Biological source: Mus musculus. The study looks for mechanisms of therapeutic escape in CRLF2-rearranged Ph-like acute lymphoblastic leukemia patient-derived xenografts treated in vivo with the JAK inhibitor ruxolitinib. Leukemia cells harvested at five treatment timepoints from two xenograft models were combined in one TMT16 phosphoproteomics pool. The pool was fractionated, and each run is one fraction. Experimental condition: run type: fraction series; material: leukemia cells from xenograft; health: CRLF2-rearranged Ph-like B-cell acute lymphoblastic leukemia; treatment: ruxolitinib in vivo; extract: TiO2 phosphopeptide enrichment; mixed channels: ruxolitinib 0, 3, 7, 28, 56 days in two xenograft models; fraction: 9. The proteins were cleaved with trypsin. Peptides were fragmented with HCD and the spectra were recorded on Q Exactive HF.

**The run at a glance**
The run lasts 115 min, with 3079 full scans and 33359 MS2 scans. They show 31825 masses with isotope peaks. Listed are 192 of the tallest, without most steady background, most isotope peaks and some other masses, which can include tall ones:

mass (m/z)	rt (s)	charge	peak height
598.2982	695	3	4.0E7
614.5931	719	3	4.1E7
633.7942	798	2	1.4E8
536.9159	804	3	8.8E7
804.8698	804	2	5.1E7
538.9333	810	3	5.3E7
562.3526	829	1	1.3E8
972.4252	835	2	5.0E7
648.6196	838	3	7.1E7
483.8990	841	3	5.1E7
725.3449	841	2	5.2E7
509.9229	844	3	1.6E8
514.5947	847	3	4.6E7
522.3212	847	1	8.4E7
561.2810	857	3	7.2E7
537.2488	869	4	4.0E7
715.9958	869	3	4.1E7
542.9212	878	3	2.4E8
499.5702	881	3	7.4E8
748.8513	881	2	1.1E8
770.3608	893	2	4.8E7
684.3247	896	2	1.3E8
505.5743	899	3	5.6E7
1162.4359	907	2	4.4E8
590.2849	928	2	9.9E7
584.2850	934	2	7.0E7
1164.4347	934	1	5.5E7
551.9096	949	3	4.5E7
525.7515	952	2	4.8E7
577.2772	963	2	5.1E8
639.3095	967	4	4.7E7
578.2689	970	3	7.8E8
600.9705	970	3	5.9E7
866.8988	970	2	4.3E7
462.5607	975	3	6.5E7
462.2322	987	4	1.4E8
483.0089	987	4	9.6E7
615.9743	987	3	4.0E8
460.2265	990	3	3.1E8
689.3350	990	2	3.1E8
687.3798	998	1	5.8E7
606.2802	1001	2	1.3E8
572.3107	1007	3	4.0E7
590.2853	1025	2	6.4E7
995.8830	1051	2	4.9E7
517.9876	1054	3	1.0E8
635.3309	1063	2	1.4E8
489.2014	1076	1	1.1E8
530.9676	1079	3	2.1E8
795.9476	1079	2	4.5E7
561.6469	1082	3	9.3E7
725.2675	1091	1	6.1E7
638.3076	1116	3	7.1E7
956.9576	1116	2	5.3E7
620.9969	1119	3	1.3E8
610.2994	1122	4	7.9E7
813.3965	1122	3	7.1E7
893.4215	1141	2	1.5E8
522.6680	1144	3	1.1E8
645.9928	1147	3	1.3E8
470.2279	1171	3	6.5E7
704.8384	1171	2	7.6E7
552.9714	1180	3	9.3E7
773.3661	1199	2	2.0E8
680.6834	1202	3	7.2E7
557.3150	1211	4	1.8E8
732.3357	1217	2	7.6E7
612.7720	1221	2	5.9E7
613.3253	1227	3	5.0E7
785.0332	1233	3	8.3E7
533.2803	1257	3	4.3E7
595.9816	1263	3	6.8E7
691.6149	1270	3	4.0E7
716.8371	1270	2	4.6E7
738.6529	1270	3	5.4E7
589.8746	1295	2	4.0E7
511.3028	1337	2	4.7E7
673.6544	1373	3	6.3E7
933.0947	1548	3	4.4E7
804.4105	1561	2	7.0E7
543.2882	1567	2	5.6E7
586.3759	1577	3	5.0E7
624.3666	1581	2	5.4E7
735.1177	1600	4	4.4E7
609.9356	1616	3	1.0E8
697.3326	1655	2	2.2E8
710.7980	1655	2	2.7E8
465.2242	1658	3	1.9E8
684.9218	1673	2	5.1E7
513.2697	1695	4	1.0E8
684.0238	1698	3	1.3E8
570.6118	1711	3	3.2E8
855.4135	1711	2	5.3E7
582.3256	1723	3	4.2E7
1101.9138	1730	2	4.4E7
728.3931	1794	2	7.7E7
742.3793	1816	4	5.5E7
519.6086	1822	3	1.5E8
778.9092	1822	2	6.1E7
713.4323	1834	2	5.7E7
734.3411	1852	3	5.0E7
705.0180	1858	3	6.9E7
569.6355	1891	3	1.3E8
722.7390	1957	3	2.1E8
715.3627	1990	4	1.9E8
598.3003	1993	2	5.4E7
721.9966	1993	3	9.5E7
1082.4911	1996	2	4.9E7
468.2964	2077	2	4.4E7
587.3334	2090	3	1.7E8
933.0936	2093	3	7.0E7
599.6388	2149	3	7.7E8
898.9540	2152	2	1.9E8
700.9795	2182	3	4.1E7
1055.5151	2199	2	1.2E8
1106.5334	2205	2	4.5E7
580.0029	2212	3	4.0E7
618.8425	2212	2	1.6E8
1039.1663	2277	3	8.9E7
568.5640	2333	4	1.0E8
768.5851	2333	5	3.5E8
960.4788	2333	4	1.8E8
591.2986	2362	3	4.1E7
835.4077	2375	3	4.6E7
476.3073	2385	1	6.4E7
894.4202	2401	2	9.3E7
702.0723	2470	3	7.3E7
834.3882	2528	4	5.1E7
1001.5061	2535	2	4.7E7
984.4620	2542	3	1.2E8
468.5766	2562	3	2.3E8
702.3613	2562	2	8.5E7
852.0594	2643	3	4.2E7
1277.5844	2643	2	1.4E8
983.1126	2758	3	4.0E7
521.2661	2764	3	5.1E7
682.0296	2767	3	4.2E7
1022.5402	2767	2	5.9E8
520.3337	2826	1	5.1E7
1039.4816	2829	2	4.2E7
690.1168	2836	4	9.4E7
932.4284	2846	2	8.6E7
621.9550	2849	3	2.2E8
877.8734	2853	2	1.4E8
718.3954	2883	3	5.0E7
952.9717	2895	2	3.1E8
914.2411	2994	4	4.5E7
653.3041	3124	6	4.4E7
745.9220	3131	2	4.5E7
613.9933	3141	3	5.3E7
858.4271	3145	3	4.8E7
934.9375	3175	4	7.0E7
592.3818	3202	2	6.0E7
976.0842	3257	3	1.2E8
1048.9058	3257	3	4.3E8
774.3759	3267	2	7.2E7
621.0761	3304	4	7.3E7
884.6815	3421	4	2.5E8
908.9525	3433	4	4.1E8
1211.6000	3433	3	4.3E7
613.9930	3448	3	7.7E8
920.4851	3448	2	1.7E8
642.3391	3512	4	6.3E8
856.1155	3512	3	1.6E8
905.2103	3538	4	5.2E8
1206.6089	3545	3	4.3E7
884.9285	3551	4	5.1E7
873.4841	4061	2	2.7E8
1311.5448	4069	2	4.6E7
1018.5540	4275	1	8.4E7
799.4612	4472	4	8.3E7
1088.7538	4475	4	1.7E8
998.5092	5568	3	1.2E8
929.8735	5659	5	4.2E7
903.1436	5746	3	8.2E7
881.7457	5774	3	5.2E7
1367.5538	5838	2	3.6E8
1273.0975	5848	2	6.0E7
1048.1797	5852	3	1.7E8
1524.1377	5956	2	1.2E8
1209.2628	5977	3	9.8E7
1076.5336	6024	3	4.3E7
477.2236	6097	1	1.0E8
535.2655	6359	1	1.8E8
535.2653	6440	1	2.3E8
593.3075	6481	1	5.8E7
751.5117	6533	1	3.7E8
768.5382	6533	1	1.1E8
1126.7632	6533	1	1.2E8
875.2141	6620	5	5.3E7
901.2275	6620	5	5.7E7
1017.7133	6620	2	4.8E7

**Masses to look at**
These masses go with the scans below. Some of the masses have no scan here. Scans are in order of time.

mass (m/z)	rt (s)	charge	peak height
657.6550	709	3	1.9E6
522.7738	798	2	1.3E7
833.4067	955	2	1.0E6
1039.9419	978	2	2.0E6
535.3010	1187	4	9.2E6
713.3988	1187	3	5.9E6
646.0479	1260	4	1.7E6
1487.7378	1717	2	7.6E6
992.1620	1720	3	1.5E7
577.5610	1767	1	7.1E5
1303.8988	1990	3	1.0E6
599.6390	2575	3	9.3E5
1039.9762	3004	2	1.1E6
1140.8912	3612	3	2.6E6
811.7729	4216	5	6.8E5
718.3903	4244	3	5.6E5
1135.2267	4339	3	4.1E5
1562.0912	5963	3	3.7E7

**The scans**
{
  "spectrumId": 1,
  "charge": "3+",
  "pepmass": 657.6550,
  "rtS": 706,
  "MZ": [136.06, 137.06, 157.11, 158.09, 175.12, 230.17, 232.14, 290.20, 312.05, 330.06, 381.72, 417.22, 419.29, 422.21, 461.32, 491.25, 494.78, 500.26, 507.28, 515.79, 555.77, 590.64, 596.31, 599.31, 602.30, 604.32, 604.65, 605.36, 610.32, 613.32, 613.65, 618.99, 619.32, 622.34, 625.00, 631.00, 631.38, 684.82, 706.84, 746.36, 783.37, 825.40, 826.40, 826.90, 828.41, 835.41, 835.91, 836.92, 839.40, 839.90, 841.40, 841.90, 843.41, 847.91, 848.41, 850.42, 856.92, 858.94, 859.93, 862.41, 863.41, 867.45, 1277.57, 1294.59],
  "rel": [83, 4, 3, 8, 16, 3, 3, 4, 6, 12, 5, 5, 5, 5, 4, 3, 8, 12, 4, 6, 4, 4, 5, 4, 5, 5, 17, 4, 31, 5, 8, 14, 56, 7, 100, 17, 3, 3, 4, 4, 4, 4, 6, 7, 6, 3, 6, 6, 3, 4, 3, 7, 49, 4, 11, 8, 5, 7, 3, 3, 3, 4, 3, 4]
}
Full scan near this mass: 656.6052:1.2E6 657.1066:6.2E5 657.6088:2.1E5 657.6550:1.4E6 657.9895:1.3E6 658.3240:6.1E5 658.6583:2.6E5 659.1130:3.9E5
Ion assignments: 175.12 = y1+; 232.14 = y2+; 461.32 = b1+; 826.40 = b12++; 157.11 = y1-H2O+; 158.09 = y1-NH3+; 500.26 = y10-H3PO4++; 826.90 = b12++ isotope
Best hit: (+304.21)-RHSTSPS(+79.97)PSRSSSGR as its M+1 isotope
Estimated confidence: 0.35
Alternative assignments: (+304.21)-RHSTS(+79.97)PSPSRSSSGR as its M+1 isotope (prob. 0.10); (+304.21)-RHS(+79.97)TSPSPSRSSSGR as its M+1 isotope (prob. 0.10); (+304.21)-RHSTSPSPS(+79.97)RSSSGR as its M+1 isotope (prob. 0.05)
The fragments leave the site open.

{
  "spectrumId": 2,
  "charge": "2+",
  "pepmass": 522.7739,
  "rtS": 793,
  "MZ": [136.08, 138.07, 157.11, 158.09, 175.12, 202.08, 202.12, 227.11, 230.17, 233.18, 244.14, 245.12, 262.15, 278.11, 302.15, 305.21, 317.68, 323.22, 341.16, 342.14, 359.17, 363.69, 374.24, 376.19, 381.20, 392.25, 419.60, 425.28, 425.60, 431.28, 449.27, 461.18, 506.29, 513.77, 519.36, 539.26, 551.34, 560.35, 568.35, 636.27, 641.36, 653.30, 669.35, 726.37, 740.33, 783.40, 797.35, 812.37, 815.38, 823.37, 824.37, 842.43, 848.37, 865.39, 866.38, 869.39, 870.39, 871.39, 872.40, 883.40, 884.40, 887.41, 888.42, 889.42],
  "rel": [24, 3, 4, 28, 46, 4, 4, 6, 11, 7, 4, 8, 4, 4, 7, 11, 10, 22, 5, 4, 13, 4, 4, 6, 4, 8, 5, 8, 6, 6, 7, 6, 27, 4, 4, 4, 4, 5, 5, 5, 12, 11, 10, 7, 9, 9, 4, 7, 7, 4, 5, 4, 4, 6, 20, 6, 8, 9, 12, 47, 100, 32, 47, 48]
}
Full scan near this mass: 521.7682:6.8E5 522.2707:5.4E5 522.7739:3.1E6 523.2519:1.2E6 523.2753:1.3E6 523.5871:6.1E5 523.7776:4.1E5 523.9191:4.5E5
Ion assignments: 175.12 = y1+; 262.15 = y2+; 376.19 = y4+; 539.26 = y5+; 653.30 = y7+; 392.25 = b1+; 449.27 = b2+; 506.29 = b3+; 669.35 = b4+; 726.37 = b5+; 783.40 = b6+; 157.11 = y1-H2O+; 158.09 = y1-NH3+; 244.14 = y2-H2O+; 245.12 = y2-NH3+; 302.15 = y3-NH3+; 359.17 = y4-NH3+; 636.27 = y7-NH3+; 641.36 = a4+; 513.77 = parent-H2O++; 202.08 = internal GGS; 278.11 = internal GGY; 136.08 = imm Y; 305.21 = whole tag
Best hit: (+304.21)-SGGYGGSR
Estimated confidence: 0.99

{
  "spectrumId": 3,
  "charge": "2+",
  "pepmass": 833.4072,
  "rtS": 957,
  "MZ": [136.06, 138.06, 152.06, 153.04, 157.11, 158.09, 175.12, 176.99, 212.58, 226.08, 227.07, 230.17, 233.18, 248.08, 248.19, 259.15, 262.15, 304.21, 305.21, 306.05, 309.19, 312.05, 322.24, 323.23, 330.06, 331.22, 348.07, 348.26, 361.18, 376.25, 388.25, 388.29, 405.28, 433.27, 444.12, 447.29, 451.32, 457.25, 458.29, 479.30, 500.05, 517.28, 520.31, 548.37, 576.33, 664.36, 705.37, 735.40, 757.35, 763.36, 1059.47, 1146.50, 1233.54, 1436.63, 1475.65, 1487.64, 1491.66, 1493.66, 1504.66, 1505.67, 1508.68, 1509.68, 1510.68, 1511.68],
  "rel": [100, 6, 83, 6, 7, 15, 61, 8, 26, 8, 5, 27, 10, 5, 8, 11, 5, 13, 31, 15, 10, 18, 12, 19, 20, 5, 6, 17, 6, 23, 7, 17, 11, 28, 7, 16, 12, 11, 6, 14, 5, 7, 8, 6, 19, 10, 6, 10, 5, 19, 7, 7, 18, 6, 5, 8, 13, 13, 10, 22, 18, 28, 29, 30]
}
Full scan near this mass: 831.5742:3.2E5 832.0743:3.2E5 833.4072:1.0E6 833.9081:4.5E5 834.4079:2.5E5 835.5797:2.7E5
Ion assignments: 175.12 = y1+; 262.15 = y2+; 757.35 = y7+; 1059.47 = y11+; 1146.50 = y12+; 1233.54 = y13+; 433.27 = b1+; 520.31 = b2+; 664.36 = b4+; 735.40 = b5+; 157.11 = y1-H2O+; 158.09 = y1-NH3+; 405.28 = a1+; 305.21 = whole tag
Best hit: (+304.21)-QSSGASSSSFSSSR
Estimated confidence: 0.99

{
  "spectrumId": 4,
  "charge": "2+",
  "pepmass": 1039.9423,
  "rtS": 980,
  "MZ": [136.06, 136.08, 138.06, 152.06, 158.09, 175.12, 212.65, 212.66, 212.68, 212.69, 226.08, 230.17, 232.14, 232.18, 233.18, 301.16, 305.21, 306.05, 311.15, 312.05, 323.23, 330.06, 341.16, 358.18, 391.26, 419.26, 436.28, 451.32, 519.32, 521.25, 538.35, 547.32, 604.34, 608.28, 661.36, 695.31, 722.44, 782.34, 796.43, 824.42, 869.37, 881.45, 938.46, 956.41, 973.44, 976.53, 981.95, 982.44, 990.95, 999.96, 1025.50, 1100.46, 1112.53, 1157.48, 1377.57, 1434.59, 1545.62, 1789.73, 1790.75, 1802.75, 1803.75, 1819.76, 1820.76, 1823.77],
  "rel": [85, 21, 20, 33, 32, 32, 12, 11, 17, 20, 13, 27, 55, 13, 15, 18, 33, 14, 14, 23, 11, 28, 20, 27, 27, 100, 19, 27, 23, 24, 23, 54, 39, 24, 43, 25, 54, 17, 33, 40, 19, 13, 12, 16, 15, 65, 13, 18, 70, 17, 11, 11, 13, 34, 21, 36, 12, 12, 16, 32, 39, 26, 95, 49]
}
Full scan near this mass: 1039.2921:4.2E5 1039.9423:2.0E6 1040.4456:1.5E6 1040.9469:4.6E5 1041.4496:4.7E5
Ion assignments: 175.12 = y1+; 232.14 = y2+; 419.26 = b1+; 547.32 = b2+; 604.34 = b3+; 661.36 = b4+; 824.42 = b5+; 881.45 = b6+; 938.46 = b7+; 1025.50 = b8+; 1112.53 = b9+; 158.09 = y1-NH3+; 301.16 = y3-H3PO4+; 358.18 = y4-H3PO4+; 521.25 = y5-H3PO4+; 608.28 = y6-H3PO4+; 695.31 = y7-H3PO4+; 782.34 = y8-H3PO4+; 869.37 = y9-H3PO4+; 956.41 = y10-H3PO4+; 1100.46 = y12-H3PO4+; 1157.48 = y13-H3PO4+; 1377.57 = y15-H3PO4+; 1434.59 = y16-H3PO4+; 391.26 = a1+; 519.32 = a2+; 796.43 = a5+; 990.95 = parent-H3PO4++; 136.08 = imm Y; 305.21 = whole tag
Best hit: (+304.21)-NQGGYGGSSSSSSYGS(+79.97)GR
Estimated confidence: 0.99

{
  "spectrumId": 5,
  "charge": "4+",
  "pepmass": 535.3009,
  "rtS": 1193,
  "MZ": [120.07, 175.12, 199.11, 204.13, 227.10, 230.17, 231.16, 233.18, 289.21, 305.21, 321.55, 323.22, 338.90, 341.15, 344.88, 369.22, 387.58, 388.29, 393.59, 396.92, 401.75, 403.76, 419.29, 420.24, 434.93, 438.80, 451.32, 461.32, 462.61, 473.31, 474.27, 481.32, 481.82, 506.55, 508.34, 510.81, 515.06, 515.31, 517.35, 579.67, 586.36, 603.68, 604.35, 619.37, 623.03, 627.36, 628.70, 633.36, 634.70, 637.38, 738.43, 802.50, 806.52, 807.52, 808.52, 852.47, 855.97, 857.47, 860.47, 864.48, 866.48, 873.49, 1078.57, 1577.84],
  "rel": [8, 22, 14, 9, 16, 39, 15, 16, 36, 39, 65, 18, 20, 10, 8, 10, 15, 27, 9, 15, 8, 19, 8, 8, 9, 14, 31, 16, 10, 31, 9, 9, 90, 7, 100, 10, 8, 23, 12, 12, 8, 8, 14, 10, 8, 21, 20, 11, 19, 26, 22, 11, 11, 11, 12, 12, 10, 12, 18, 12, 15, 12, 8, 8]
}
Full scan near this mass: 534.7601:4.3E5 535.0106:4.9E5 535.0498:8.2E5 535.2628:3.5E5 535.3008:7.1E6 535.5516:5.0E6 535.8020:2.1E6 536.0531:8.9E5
Ion assignments: 451.32 = y1+; 508.34 = y2+; 637.38 = y3+; 738.43 = y4+; 852.47 = y5+; 1078.57 = y7+; 461.32 = b1+; 231.16 = b1++; 619.37 = y3-H2O+; 438.80 = b2-NH3++; 481.82 = b3-H3PO4++; 510.81 = parent-H3PO4++++; 341.15 = internal PEN; 305.21 = whole tag
Best hit: (+304.21)-RK(+304.21)S(+79.97)PENTEGK(+304.21)
Estimated confidence: 0.99

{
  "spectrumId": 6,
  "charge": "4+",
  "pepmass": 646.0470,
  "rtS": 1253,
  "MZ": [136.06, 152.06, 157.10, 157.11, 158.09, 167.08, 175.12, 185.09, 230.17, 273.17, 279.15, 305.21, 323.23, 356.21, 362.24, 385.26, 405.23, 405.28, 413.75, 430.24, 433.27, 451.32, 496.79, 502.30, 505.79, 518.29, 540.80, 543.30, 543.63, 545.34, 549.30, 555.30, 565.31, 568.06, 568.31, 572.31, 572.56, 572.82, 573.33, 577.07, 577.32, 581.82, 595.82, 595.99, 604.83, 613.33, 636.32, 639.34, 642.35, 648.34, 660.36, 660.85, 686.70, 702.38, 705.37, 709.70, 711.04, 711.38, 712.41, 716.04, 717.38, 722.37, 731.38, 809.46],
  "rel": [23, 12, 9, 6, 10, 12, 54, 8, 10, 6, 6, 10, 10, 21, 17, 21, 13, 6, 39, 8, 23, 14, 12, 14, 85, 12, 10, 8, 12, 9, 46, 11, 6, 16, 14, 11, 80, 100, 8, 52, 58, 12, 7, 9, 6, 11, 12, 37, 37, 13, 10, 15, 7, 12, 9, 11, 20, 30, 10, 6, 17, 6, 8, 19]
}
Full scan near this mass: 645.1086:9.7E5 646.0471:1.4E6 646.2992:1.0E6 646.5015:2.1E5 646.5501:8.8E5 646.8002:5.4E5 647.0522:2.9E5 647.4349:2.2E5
Ion assignments: nothing assigned
Best hit: none found

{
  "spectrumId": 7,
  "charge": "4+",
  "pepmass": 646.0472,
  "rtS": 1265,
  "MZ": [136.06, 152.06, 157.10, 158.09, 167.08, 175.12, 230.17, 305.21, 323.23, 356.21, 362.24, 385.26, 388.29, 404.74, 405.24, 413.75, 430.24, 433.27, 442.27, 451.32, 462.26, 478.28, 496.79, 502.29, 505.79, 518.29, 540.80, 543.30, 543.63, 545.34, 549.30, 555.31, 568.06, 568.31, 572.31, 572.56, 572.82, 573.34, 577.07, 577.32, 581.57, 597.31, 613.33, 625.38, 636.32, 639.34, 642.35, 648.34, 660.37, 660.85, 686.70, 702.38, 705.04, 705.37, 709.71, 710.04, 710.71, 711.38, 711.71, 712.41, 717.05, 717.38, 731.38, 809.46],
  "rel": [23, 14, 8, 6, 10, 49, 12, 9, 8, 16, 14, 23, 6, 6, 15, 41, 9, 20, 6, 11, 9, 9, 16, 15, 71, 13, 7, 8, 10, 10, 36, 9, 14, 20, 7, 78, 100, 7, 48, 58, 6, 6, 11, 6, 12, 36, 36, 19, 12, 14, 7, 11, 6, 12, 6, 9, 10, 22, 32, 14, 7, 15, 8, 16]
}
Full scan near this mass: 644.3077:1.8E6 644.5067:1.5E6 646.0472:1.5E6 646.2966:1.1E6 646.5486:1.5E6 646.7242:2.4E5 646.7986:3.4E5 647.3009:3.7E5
Ion assignments: nothing assigned
Best hit: no peptide assigned

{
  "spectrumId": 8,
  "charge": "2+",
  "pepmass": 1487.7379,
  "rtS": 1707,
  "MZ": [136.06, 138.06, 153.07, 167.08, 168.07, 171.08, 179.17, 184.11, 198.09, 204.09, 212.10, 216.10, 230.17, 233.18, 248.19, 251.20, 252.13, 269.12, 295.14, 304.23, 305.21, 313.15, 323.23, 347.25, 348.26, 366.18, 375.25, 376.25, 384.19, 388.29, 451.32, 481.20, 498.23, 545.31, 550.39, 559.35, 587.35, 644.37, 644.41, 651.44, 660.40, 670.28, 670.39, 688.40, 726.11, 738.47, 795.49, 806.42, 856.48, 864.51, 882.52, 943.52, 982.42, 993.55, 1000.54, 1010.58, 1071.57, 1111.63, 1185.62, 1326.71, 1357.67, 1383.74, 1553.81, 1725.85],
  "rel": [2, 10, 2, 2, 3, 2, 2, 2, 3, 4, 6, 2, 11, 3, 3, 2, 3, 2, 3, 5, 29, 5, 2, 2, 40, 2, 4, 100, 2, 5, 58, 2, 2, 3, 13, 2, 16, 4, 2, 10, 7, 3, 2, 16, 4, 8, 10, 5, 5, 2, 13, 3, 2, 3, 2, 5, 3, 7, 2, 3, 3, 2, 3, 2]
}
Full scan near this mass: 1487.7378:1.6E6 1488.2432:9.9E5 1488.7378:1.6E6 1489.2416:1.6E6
Ion assignments: 451.32 = y1+; 550.39 = y2+; 651.44 = y3+; 738.47 = y4+; 795.49 = y5+; 882.52 = y6+; 1010.58 = y7+; 1111.63 = y8+; 1326.71 = y10+; 376.25 = b1+; 587.35 = b3+; 688.40 = b4+; 856.48 = b6+; 943.52 = b7+; 1000.54 = b8+; 1071.57 = b9+; 1185.62 = b10+; 1357.67 = b12+; 864.51 = y6-H2O+; 993.55 = y7-NH3+; 1553.81 = y13-CH4SO+; 1725.85 = y15-CH4SO+; 670.39 = b4-H2O+; 348.26 = a1+; 559.35 = a3+; 660.40 = a4+; 184.11 = internal PN-CO; 198.09 = internal NT-H2O; 212.10 = internal PN; 216.10 = internal NT; 295.14 = internal PNT-H2O; 313.15 = internal PNT; 384.19 = internal NTPA; 498.23 = internal PASGAN; 305.21 = whole tag
Best hit: (+304.21)-APNTPASGANGDGSM(+15.99)SQTQSGSTVK(+304.21)
Estimated confidence: 0.99

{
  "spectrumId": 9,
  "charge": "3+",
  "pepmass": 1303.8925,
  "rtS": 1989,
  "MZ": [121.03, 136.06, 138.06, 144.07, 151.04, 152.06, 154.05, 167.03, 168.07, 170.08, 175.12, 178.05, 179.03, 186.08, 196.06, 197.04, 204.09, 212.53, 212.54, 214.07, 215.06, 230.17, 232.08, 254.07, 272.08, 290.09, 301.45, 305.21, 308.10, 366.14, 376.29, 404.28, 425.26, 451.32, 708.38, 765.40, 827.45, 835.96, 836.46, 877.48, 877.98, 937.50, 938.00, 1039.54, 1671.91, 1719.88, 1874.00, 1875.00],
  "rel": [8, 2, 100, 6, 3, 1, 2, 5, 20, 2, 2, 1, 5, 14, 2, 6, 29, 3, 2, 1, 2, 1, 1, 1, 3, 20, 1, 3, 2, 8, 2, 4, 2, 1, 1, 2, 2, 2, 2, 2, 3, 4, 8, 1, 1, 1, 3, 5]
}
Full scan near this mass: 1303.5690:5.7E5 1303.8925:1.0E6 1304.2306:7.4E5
Ion assignments: 175.12 = y1+; 425.26 = y3+; 708.38 = y6+; 765.40 = y7+; 404.28 = b1+; 376.29 = a1+; 138.06 = oxonium HexNAc fragment; 144.07 = oxonium HexNAc fragment; 168.07 = oxonium HexNAc-2H2O; 186.08 = oxonium HexNAc-H2O; 204.09 = oxonium HexNAc; 290.09 = oxonium NeuGc-H2O; 308.10 = oxonium NeuGc; 366.14 = oxonium HexHexNAc; 835.96 = Y0++; 937.50 = Y1++; 1874.00 = Y1+; 305.21 = whole tag; 836.46 = Y0++ isotope; 938.00 = Y1++ isotope; 1875.00 = Y1+ isotope
Best hit: (+304.21)-VVN(+2236.76)STTGPGEHLR as its M+2 isotope
Estimated confidence: 0.90

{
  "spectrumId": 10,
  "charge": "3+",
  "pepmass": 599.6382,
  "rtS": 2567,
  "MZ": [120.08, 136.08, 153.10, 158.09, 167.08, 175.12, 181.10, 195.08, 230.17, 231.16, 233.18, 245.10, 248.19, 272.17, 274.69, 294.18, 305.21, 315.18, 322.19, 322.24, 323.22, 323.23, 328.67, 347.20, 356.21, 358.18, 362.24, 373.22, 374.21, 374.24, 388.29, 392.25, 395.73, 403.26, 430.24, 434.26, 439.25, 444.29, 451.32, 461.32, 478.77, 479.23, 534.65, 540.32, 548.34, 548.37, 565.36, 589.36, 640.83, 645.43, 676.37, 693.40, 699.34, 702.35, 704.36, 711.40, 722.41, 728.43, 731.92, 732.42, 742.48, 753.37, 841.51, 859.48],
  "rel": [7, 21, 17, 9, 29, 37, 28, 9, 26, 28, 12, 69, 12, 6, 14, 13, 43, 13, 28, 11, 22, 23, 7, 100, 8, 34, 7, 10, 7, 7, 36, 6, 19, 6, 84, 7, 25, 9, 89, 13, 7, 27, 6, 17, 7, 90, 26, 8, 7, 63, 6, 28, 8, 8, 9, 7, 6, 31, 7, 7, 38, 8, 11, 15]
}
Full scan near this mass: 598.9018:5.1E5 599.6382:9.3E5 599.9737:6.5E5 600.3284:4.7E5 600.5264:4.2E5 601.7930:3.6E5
Ion assignments: 451.32 = y1+; 548.37 = y2+; 274.69 = y2++; 645.43 = y3+; 323.22 = y3++; 742.48 = y4+; 461.32 = b1+; 231.16 = b1++; 693.40 = b3-H3PO4+; 347.20 = b3-H3PO4++; 395.73 = b4-H3PO4++; 479.23 = b5-H3PO4++; 136.08 = imm Y; 305.21 = whole tag
Best hit: (+304.21)-RYS(+79.97)PS(+79.97)PPPK(+304.21)
Estimated confidence: 0.99

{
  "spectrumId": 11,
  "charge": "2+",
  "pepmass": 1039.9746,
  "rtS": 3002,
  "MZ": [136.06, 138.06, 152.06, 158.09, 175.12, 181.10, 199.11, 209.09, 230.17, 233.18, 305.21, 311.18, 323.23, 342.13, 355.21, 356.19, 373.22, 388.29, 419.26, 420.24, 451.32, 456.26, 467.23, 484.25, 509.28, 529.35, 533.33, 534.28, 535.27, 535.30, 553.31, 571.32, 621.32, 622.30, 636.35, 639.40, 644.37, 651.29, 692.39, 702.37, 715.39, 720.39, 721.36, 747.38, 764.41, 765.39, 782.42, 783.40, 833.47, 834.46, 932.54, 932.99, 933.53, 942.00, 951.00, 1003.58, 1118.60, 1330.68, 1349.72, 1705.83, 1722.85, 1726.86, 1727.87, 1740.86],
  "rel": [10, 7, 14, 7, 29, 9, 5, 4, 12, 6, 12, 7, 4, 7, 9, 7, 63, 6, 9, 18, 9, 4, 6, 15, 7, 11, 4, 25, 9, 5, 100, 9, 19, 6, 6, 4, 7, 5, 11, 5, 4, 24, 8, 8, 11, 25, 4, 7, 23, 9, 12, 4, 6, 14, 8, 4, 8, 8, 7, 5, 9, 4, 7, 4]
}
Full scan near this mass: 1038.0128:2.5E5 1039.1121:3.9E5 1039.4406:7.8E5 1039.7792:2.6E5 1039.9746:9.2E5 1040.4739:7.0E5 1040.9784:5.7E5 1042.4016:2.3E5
Ion assignments: 175.12 = y1+; 373.22 = y3+; 651.29 = y5+; 419.26 = b1+; 534.28 = b2+; 621.32 = b3+; 720.39 = b4+; 833.47 = b5+; 932.54 = b6+; 1003.58 = b7+; 1118.60 = b8+; 158.09 = y1-NH3+; 355.21 = y3-H2O+; 356.19 = y3-NH3+; 456.26 = y4-H3PO4+; 553.31 = y5-H3PO4+; 702.37 = b4-H2O+; 692.39 = a4+; 181.10 = internal PT-H2O; 199.11 = internal PT; 305.21 = whole tag
Best hit: (+304.21)-NDSVIVADQT(+79.97)PT(+79.97)PTR as its M+1 isotope
Estimated confidence: 0.85

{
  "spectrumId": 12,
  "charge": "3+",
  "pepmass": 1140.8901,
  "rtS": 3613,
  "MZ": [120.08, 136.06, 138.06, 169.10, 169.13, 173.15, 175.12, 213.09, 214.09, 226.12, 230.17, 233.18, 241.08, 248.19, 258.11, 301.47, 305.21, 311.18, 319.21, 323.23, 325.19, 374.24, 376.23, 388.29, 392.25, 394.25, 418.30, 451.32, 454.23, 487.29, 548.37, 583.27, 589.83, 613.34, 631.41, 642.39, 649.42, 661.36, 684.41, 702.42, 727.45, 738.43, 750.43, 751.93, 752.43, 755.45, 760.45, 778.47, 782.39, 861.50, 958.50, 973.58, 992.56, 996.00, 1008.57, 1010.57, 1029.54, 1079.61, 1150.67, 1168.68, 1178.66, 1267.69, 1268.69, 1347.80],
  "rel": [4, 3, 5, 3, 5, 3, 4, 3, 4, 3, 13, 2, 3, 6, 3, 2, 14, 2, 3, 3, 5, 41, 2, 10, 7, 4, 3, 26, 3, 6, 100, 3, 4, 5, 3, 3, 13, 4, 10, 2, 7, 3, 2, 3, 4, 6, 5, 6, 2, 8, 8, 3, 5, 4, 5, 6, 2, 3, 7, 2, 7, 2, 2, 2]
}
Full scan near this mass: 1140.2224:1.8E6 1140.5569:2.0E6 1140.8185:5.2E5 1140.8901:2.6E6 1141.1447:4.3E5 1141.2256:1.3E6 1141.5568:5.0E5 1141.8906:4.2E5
Ion assignments: 451.32 = y1+; 548.37 = y2+; 649.42 = y3+; 778.47 = y4+; 392.25 = b1+; 702.42 = b4+; 631.41 = y3-H2O+; 760.45 = y4-H2O+; 861.50 = y5-CH4SO+; 1008.57 = y6-CH4SO+; 1079.61 = y7-CH4SO+; 1267.69 = y9-CH4SO+; 684.41 = b4-H2O+; 755.45 = b5-H2O+; 1010.57 = b8-H3PO4+; 1178.66 = b10-H3PO4+; 589.83 = b10-H3PO4++; 751.93 = b13-H3PO4++; 169.10 = internal AP; 226.12 = internal APG; 258.11 = internal QE; 311.18 = internal PGR; 325.19 = internal PVQ; 454.23 = internal PVQE; 583.27 = internal PVQEE; 120.08 = imm F; 305.21 = whole tag; 752.43 = b13-H3PO4++ isotope; 1268.69 = y9-CH4SO+ isotope
Best hit: (+304.21)-SPGRAPGT(+79.97)PAPVQEENDSTAFM(+15.99)ETPK(+304.21) as its M+2 isotope
Estimated confidence: 0.45
Alternative assignments: (+304.21)-S(+79.97)PGRAPGTPAPVQEENDSTAFM(+15.99)ETPK(+304.21) as its M+2 isotope (prob. 0.45)
The fragments leave the site open.

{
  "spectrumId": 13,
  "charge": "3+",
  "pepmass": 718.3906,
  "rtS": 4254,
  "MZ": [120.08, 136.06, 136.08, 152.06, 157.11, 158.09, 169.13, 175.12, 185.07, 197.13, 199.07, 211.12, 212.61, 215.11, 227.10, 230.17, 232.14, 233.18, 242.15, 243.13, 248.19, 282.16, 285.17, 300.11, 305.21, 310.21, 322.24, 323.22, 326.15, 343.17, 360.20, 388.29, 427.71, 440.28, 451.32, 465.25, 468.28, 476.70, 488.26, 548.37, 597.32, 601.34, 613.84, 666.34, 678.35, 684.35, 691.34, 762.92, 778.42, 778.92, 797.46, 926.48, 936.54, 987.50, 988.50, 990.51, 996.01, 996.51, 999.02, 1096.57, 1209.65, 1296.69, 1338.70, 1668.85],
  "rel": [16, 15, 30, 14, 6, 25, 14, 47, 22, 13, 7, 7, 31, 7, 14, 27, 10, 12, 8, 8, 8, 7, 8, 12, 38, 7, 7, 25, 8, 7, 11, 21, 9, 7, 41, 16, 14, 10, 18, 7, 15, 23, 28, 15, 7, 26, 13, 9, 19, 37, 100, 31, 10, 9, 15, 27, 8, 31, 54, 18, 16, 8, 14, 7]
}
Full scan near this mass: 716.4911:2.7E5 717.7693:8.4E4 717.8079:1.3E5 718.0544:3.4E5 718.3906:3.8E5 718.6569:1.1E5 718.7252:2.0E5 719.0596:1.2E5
Ion assignments: 175.12 = y1+; 232.14 = y2+; 360.20 = y3+; 488.26 = y4+; 601.34 = y5+; 797.46 = y7+; 468.28 = b1+; 597.32 = b2+; 684.35 = b3+; 926.48 = b5+; 157.11 = y1-H2O+; 158.09 = y1-NH3+; 215.11 = y2-NH3+; 343.17 = y3-NH3+; 936.54 = y8-NH3+; 1338.70 = y11-H2O+; 1668.85 = y14-NH3+; 666.34 = b3-H2O+; 440.28 = a1+; 310.21 = internal PVL; 136.08 = imm Y; 305.21 = whole tag
Best hit: [+304.2071]-YESLELC[+58.0055]RPVLQQGR
Estimated confidence: 0.90

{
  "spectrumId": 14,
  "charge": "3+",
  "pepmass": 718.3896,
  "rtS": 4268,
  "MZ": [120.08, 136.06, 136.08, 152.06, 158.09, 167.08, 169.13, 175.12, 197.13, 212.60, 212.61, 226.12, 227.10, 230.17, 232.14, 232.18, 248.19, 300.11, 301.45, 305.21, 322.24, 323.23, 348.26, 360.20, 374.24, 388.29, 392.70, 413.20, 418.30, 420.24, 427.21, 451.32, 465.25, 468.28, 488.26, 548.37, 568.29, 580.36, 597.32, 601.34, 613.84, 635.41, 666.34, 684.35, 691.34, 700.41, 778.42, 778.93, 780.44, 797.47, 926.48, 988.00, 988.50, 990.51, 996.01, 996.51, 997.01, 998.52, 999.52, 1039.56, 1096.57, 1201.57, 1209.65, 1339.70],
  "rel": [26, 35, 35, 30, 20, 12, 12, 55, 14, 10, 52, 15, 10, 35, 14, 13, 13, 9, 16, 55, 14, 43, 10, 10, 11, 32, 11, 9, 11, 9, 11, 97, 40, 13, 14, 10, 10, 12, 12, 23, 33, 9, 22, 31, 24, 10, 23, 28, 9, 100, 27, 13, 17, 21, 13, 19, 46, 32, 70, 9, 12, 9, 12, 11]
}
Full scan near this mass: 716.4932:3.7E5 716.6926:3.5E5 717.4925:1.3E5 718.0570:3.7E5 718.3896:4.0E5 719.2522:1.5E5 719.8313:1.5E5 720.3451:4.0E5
Same precursor as scan 13 and at about the same time. Recurring here: that scan's b3+, b5+, y1+, y2+, y3+, y4+, y5+ and y7+.
Ion assignments: 175.12 = y1+; 232.14 = y2+; 360.20 = y3+; 488.26 = y4+; 601.34 = y5+; 700.41 = y6+; 797.47 = y7+; 468.28 = b1+; 597.32 = b2+; 684.35 = b3+; 926.48 = b5+; 1039.56 = b6+; 158.09 = y1-NH3+; 780.44 = y7-NH3+; 666.34 = b3-H2O+; 136.08 = imm Y; 305.21 = whole tag
Best hit: [+304.2071]-YESLELC[+58.0055]RPVLQQGR
Estimated confidence: 0.90

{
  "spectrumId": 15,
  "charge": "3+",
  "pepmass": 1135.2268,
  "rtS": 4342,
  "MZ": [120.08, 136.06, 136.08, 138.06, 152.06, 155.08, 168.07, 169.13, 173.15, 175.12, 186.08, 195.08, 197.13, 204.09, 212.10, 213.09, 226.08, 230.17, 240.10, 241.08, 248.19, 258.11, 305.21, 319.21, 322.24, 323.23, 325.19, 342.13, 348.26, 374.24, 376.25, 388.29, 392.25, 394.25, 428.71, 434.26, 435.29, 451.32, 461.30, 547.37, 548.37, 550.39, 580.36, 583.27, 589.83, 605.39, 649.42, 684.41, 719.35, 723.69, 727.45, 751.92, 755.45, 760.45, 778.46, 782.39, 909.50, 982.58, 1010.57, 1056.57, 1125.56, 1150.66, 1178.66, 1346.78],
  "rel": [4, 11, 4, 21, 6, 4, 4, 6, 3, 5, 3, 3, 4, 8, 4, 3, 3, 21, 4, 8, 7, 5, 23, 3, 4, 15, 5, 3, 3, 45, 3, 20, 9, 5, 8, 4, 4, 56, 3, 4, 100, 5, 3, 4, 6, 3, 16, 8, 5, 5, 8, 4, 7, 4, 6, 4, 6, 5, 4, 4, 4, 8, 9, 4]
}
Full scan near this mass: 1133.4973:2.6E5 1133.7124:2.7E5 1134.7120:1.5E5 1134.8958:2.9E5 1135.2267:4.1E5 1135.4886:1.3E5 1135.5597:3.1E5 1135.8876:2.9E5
Ion assignments: 451.32 = y1+; 548.37 = y2+; 649.42 = y3+; 778.46 = y4+; 909.50 = y5+; 1056.57 = y6+; 782.39 = b4+; 760.45 = y4-H2O+; 684.41 = b4-H3PO4+; 755.45 = b5-H3PO4+; 1010.57 = b8-H3PO4+; 1178.66 = b10-H3PO4+; 589.83 = b10-H3PO4++; 751.92 = b13-H3PO4++; 155.08 = internal PG; 169.13 = internal PV-CO; 197.13 = internal PV; 240.10 = internal QE-H2O; 258.11 = internal QE; 325.19 = internal PVQ; 583.27 = internal PVQEE; 120.08 = imm F; 305.21 = whole tag
Best hit: (+304.21)-S(+79.97)PGRAPGTPAPVQEENDSTAFMETPK(+304.21) as its M+1 isotope
Estimated confidence: 0.75
Alternative assignments: (+304.21)-SPGRAPGT(+79.97)PAPVQEENDSTAFMETPK(+304.21) as its M+1 isotope (prob. 0.15)
The fragments leave the site open.

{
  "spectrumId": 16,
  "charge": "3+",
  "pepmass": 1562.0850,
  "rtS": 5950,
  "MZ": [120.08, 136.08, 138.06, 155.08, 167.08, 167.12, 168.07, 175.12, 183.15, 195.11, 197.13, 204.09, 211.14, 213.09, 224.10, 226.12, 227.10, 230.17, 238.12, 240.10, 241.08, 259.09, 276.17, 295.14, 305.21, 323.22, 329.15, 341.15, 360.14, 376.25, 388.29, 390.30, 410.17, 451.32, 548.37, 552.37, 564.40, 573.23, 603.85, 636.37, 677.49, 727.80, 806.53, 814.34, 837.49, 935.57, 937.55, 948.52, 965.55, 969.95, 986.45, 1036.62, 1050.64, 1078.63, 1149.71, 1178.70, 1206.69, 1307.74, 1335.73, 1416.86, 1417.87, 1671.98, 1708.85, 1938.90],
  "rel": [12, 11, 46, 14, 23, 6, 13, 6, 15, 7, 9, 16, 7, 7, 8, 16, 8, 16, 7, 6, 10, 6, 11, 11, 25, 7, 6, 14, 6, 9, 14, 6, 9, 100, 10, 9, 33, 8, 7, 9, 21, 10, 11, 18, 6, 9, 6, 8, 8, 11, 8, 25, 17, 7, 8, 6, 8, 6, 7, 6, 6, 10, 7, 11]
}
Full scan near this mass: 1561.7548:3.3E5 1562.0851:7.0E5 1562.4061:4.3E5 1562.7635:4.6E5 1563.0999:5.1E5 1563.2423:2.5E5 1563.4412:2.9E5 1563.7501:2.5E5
Ion assignments: 451.32 = y1+; 564.40 = y2+; 677.49 = y3+; 806.53 = y4+; 935.57 = y5+; 1036.62 = y6+; 1149.71 = y7+; 1416.86 = y10+; 1671.98 = y13+; 837.49 = b4+; 965.55 = b5+; 1078.63 = b6+; 1206.69 = b7+; 603.85 = b7++; 1335.73 = b8+; 1708.85 = b11+; 1938.90 = b13+; 969.95 = b13++; 948.52 = b5-NH3+; 937.55 = a5+; 1050.64 = a6+; 1178.70 = a7+; 1307.74 = a8+; 155.08 = internal PG; 183.15 = internal PL-CO; 211.14 = internal PL; 213.09 = internal DP; 226.12 = internal PQ; 241.08 = internal EE-H2O; 259.09 = internal EE; 341.15 = internal PQD; 360.14 = internal TEE; 120.08 = imm F; 136.08 = imm Y; 305.21 = whole tag; 1417.87 = y10+ isotope
Best hit: (+304.21)-RTFQQIQEEEDDDYPGSYS(+79.97)PQDPSAGPLLTEELIK(+304.21)
Estimated confidence: 0.55
Alternative assignments: (+304.21)-RTFQQIQEEEDDDYPGS(+79.97)YSPQDPSAGPLLTEELIK(+304.21) (prob. 0.15); (+304.21)-RTFQQIQEEEDDDYPGSY(+79.97)SPQDPSAGPLLTEELIK(+304.21) (prob. 0.10); (+304.21)-RTFQQIQEEEDDDY(+79.97)PGSYSPQDPSAGPLLTEELIK(+304.21) (prob. 0.10)
The fragments leave the site open.

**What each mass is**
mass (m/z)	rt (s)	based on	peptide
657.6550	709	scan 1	(+304.21)-RHSTSPS(+79.97)PSRSSSGR as its M+1 isotope (only a guess)
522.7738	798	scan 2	(+304.21)-SGGYGGSR
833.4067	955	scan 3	(+304.21)-QSSGASSSSFSSSR
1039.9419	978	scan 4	(+304.21)-NQGGYGGSSSSSSYGS(+79.97)GR
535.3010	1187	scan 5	(+304.21)-RK(+304.21)S(+79.97)PENTEGK(+304.21)
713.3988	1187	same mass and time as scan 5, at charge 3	(+304.21)-RK(+304.21)S(+79.97)PENTEGK(+304.21)
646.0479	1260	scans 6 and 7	unknown
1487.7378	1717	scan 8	(+304.21)-APNTPASGANGDGSM(+15.99)SQTQSGSTVK(+304.21)
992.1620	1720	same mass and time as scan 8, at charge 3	(+304.21)-APNTPASGANGDGSM(+15.99)SQTQSGSTVK(+304.21)
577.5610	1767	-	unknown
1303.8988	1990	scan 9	(+304.21)-VVN(+2236.76)STTGPGEHLR as its M+2 isotope
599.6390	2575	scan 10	(+304.21)-RYS(+79.97)PS(+79.97)PPPK(+304.21)
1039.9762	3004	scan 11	(+304.21)-NDSVIVADQT(+79.97)PT(+79.97)PTR as its M+1 isotope
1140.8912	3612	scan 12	(+304.21)-SPGRAPGT(+79.97)PAPVQEENDSTAFM(+15.99)ETPK(+304.21) as its M+2 isotope (site uncertain)
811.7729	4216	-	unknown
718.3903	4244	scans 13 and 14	[+304.2071]-YESLELC[+58.0055]RPVLQQGR
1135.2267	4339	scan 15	(+304.21)-S(+79.97)PGRAPGTPAPVQEENDSTAFMETPK(+304.21) as its M+1 isotope (site uncertain)
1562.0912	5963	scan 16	(+304.21)-RTFQQIQEEEDDDYPGSYS(+79.97)PQDPSAGPLLTEELIK(+304.21) (site uncertain)